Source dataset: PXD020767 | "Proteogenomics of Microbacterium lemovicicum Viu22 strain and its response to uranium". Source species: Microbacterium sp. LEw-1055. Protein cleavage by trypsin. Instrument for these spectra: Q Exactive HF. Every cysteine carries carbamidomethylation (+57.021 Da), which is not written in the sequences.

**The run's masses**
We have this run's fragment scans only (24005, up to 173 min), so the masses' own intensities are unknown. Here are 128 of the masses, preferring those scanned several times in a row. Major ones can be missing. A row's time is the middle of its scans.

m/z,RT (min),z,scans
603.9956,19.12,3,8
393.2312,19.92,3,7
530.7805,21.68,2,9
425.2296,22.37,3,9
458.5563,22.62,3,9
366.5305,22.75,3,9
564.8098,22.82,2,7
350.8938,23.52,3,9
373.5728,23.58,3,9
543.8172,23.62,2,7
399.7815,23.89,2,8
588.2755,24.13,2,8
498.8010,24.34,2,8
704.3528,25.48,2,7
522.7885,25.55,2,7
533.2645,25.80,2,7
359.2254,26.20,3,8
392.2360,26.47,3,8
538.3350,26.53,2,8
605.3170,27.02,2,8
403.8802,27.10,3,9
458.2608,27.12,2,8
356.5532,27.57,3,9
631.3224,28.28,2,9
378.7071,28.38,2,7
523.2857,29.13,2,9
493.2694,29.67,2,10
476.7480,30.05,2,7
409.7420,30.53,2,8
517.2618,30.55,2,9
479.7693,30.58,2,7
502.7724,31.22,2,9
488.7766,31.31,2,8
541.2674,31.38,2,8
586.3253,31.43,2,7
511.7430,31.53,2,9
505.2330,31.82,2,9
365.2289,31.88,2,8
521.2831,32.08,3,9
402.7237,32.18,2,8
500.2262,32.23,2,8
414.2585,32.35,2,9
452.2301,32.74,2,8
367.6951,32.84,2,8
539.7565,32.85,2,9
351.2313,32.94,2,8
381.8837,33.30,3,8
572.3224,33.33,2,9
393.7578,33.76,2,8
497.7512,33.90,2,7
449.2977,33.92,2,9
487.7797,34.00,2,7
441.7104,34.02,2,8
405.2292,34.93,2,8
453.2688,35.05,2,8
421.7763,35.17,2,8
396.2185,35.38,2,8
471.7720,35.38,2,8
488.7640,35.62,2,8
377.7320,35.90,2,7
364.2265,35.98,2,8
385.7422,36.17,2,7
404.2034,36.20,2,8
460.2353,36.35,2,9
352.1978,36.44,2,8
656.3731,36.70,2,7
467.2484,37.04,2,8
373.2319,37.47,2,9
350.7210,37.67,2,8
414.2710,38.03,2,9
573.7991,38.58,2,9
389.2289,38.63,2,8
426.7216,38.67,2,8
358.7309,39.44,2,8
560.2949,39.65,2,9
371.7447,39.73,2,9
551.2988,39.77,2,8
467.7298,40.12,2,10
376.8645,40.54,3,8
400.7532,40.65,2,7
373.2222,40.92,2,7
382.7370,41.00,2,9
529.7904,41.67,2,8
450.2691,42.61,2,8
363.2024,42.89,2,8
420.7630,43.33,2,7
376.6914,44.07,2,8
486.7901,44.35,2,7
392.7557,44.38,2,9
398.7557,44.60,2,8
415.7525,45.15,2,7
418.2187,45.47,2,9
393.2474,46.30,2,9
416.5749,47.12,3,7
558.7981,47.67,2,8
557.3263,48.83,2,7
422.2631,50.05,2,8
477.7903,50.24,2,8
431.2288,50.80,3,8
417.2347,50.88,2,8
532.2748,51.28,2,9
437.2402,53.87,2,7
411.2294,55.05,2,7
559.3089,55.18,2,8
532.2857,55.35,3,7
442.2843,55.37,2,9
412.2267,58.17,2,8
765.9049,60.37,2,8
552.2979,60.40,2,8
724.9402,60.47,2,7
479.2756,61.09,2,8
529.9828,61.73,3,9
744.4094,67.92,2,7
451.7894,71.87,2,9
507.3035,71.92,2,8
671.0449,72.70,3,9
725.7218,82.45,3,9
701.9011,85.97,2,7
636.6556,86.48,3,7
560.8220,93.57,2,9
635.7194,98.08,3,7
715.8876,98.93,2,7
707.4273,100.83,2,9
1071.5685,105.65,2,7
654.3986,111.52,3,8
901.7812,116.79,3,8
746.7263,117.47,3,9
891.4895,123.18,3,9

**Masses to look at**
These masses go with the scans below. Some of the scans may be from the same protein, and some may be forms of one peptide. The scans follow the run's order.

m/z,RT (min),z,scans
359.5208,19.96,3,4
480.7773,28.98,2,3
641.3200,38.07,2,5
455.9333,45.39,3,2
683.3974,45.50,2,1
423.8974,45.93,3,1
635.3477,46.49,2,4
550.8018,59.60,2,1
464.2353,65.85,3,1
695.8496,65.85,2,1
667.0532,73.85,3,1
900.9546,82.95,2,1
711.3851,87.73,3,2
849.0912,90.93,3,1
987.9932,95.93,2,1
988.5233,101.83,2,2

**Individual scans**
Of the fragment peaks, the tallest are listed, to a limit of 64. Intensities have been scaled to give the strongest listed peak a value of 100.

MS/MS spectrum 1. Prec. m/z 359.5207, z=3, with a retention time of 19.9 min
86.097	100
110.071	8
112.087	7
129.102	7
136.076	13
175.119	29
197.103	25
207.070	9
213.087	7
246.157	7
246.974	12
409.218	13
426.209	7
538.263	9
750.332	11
What each peak is:
ion	m/z
y_1	175.119
y_2	246.157
y_3	409.218
y_4	538.263
y_6	750.332
int. PD	213.087
int. GRPD	426.209
imm L/I	86.097
imm R-NH3	112.087
imm Y	136.076
ID: LGRPDEYAR
Match confidence: firm, 99%

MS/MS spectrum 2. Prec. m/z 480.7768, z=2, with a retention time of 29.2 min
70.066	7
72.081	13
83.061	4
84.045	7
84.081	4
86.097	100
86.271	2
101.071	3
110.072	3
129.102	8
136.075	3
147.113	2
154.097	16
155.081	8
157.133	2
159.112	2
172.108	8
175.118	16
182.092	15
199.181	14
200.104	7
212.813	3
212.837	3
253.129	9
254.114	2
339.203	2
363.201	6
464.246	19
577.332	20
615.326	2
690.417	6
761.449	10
What each peak is:
ion	m/z
y_1	175.118
y_3	363.201
y_4	464.246
y_5	577.332
y_6	690.417
y_7	761.449
b_2	200.104
b_2-H2O	182.092
b_3-H2O	253.129
b_3-NH3	254.114
a_1	101.071
a_2	172.108
imm Q-NH3	84.045
imm L/I	86.097
ID: QAALLTSTR
Match confidence: firm, 98%

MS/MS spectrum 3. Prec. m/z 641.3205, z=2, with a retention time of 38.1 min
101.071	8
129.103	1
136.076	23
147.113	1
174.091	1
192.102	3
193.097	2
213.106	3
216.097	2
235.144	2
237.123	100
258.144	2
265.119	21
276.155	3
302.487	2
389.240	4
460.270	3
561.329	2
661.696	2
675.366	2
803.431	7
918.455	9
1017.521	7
What each peak is:
ion	m/z
y_1	147.113
y_2	276.155
y_3	389.240
y_4	460.270
y_5	561.329
y_6	675.366
y_8	803.431
y_9	918.455
y_10	1017.521
b_2	265.119
y_1-H2O	129.103
y_2-H2O	258.144
a_2	237.123
int. NT	216.097
imm Y	136.076
ID: TYVDGANTALEK
Match confidence: firm, 99%

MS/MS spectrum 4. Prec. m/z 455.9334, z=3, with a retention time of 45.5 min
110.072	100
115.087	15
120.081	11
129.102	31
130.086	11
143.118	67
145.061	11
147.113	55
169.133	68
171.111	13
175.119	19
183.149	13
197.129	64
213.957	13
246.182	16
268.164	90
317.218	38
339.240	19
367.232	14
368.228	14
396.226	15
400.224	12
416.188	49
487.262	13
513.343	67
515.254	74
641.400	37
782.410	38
What each peak is:
ion	m/z
y_1	147.113
y_2	246.182
y_3	317.218
y_5	513.343
y_7	641.400
b_4	416.188
b_5	515.254
b_8	782.410
y_1-H2O	129.102
y_1-NH3	130.086
a_2	145.061
a_5	487.262
int. LG-CO	143.118
int. VP-CO	169.133
int. LG	171.111
int. VP	197.129
int. PLG	268.164
int. VPLG	367.232
ID: DGSRVPLGAPVAVK
Match confidence: firm, 99%

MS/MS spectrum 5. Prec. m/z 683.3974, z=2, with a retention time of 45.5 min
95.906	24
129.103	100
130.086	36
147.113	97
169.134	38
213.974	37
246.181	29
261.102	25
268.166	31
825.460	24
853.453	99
What each peak is:
ion	m/z
y_1	147.113
y_2	246.181
b_9	853.453
y_1-H2O	129.103
y_1-NH3	130.086
a_9	825.460
int. PLG	268.166
ID: DGSRVPLGAPVAVK
Match confidence: tentative, 60%
Not ruled out: anything else [tentative, 40%]

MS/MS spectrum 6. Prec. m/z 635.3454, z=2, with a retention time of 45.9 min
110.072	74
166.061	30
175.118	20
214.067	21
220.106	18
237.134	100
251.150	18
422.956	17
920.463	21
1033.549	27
What each peak is:
ion	m/z
y_1	175.118
y_8	920.463
y_9	1033.549
b_2	237.134
int. HL	251.150
imm H	110.072
ID: VHLTLSDSEIR
Match confidence: good, 90%

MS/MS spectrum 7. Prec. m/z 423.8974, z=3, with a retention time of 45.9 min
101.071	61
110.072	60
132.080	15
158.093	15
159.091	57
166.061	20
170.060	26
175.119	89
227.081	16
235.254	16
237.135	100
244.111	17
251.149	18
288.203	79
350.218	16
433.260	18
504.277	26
What each peak is:
ion	m/z
y_1	175.119
y_2	288.203
y_4	504.277
b_2	237.135
b_3	350.218
y_1-NH3	158.093
b_4-H2O	433.260
int. HL	251.149
imm H	110.072
ID: VHLTLSDSEIR
Match confidence: firm, 99%

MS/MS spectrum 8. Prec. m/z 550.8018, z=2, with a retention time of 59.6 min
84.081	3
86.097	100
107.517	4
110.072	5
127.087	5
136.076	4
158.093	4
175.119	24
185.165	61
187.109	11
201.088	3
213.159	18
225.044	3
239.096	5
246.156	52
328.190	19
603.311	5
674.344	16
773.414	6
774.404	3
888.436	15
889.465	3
What each peak is:
ion	m/z
y_1	175.119
y_2	246.156
y_5	603.311
y_6	674.344
y_7	773.414
y_8	888.436
b_2	213.159
b_3	328.190
y_1-NH3	158.093
a_2	185.165
int. AE	201.088
imm L/I	86.097
ID: LVDVAELDAR
Match confidence: firm, 99%

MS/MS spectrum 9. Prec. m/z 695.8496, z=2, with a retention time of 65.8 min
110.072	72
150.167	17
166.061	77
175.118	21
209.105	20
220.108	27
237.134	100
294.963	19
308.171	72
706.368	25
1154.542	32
What each peak is:
ion	m/z
y_1	175.118
y_5	706.368
b_2	237.134
b_3	308.171
int. HA	209.105
imm H	110.072
ID: VHAVYDTPFWR
Match confidence: good, 90%

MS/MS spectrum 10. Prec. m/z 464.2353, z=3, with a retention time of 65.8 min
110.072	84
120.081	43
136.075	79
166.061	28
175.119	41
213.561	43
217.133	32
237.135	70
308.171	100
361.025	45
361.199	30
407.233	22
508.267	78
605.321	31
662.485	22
Same neutral mass as scan 9, in a different charge state and at about the same time. Shared peaks include scan 9's b_2, b_3 and y_1.
What each peak is:
ion	m/z
y_1	175.119
y_2	361.199
y_3	508.267
y_4	605.321
b_2	237.135
b_3	308.171
imm H	110.072
imm F	120.081
imm Y	136.075
ID: VHAVYDTPFWR
Match confidence: firm, 99%

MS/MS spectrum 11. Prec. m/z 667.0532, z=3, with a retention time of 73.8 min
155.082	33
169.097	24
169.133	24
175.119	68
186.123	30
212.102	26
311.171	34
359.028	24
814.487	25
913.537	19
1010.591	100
What each peak is:
ion	m/z
y_1	175.119
y_8	814.487
y_9	913.537
y_10	1010.591
b_2	186.123
b_2-NH3	169.097
int. PG	155.082
int. PGG	212.102
int. PGGV	311.171
ID: GKPGGVLSGVHPVDLAAGVLR
Match confidence: good, 90%

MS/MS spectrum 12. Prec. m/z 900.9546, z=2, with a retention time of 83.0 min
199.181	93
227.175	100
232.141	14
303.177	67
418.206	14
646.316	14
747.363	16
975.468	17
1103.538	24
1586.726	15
What each peak is:
ion	m/z
y_2	232.141
y_3	303.177
y_4	418.206
y_6	646.316
y_7	747.363
y_9	975.468
y_11	1103.538
b_2	227.175
a_2	199.181
ID: LLLGDADGADLTEVDAGR
Match confidence: good, 90%

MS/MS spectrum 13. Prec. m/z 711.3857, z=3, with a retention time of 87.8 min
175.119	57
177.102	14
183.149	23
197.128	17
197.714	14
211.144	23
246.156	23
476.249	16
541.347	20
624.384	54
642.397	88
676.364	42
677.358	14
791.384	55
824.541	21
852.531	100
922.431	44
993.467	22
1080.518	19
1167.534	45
What each peak is:
ion	m/z
y_1	175.119
y_2	246.156
y_4	476.249
y_6	676.364
y_7	791.384
y_8	922.431
y_9	993.467
y_11	1167.534
b_5	541.347
b_6	642.397
b_8	852.531
b_6-H2O	624.384
a_8	824.541
int. PL-CO	183.149
int. PL	211.144
ID: RITVATPLLSSAMDTVTEAR
Match confidence: firm, 99%

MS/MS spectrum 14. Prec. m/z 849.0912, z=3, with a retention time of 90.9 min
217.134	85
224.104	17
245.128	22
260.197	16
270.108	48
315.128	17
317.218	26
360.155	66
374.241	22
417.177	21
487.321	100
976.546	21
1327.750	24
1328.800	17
What each peak is:
ion	m/z
y_2	260.197
y_3	317.218
y_4	374.241
y_5	487.321
y_12	1327.750
b_4	315.128
int. PF-CO	217.134
int. PF	245.128
int. DGP	270.108
int. PFD	360.155
int. DGPF	417.177
ID: AADGPFDETEANPVRPYIDLGGIK
Match confidence: good, 90%

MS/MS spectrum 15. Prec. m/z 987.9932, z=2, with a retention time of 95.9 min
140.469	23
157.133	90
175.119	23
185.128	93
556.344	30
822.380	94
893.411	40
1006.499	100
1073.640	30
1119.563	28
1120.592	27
What each peak is:
ion	m/z
y_1	175.119
y_8	822.380
y_9	893.411
y_10	1006.499
b_2	185.128
a_2	157.133
ID: AIEAGDADLILAGGVESMSR
Match confidence: good, 90%

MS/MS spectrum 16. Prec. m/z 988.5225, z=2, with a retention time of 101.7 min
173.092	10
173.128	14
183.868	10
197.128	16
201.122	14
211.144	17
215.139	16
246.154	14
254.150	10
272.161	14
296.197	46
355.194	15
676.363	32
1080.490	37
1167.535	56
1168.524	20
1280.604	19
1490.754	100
Compared with scan 13, this peptide measures about 156.10 Da lighter. Shared peaks include scan 13's y_2, y_6 and y_11.
What each peak is:
ion	m/z
y_2	246.154
y_6	676.363
y_10	1080.490
y_11	1167.535
y_12	1280.604
y_14	1490.754
b_2	215.139
b_2-H2O	197.128
b_3-H2O	296.197
int. AT	173.092
int. TV-CO	173.128
int. TV	201.122
int. PL	211.144
int. TVA-H2O	254.150
int. TVA	272.161
ID: ITVATPLLSSAMDTVTEAR
Match confidence: good, 90%

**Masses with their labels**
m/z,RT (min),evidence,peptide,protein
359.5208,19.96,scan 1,LGRPDEYAR,-
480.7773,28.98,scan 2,QAALLTSTR,-
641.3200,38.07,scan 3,TYVDGANTALEK,-
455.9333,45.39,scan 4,DGSRVPLGAPVAVK,-
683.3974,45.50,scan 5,DGSRVPLGAPVAVK (uncertain),-
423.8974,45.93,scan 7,VHLTLSDSEIR,-
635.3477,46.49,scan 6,VHLTLSDSEIR,-
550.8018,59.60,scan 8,LVDVAELDAR,-
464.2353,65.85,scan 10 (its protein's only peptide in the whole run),VHAVYDTPFWR,Putrescine oxidase (A0A2T7WX07) (rests on one peptide)
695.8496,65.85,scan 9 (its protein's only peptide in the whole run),VHAVYDTPFWR,Putrescine oxidase (A0A2T7WX07) (rests on one peptide)
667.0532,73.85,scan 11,GKPGGVLSGVHPVDLAAGVLR,-
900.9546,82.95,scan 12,LLLGDADGADLTEVDAGR,-
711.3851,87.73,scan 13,RITVATPLLSSAMDTVTEAR,guaB
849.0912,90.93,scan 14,AADGPFDETEANPVRPYIDLGGIK,-
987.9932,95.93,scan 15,AIEAGDADLILAGGVESMSR,-
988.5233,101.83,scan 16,ITVATPLLSSAMDTVTEAR,guaB

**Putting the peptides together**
- Scans 13 and 16: 2 peptides of Inosine-5'-monophosphate dehydrogenase (guaB, A0A147F0E8, Microbacterium testaceum). These scans cover residues 40-59 of its 500 residues.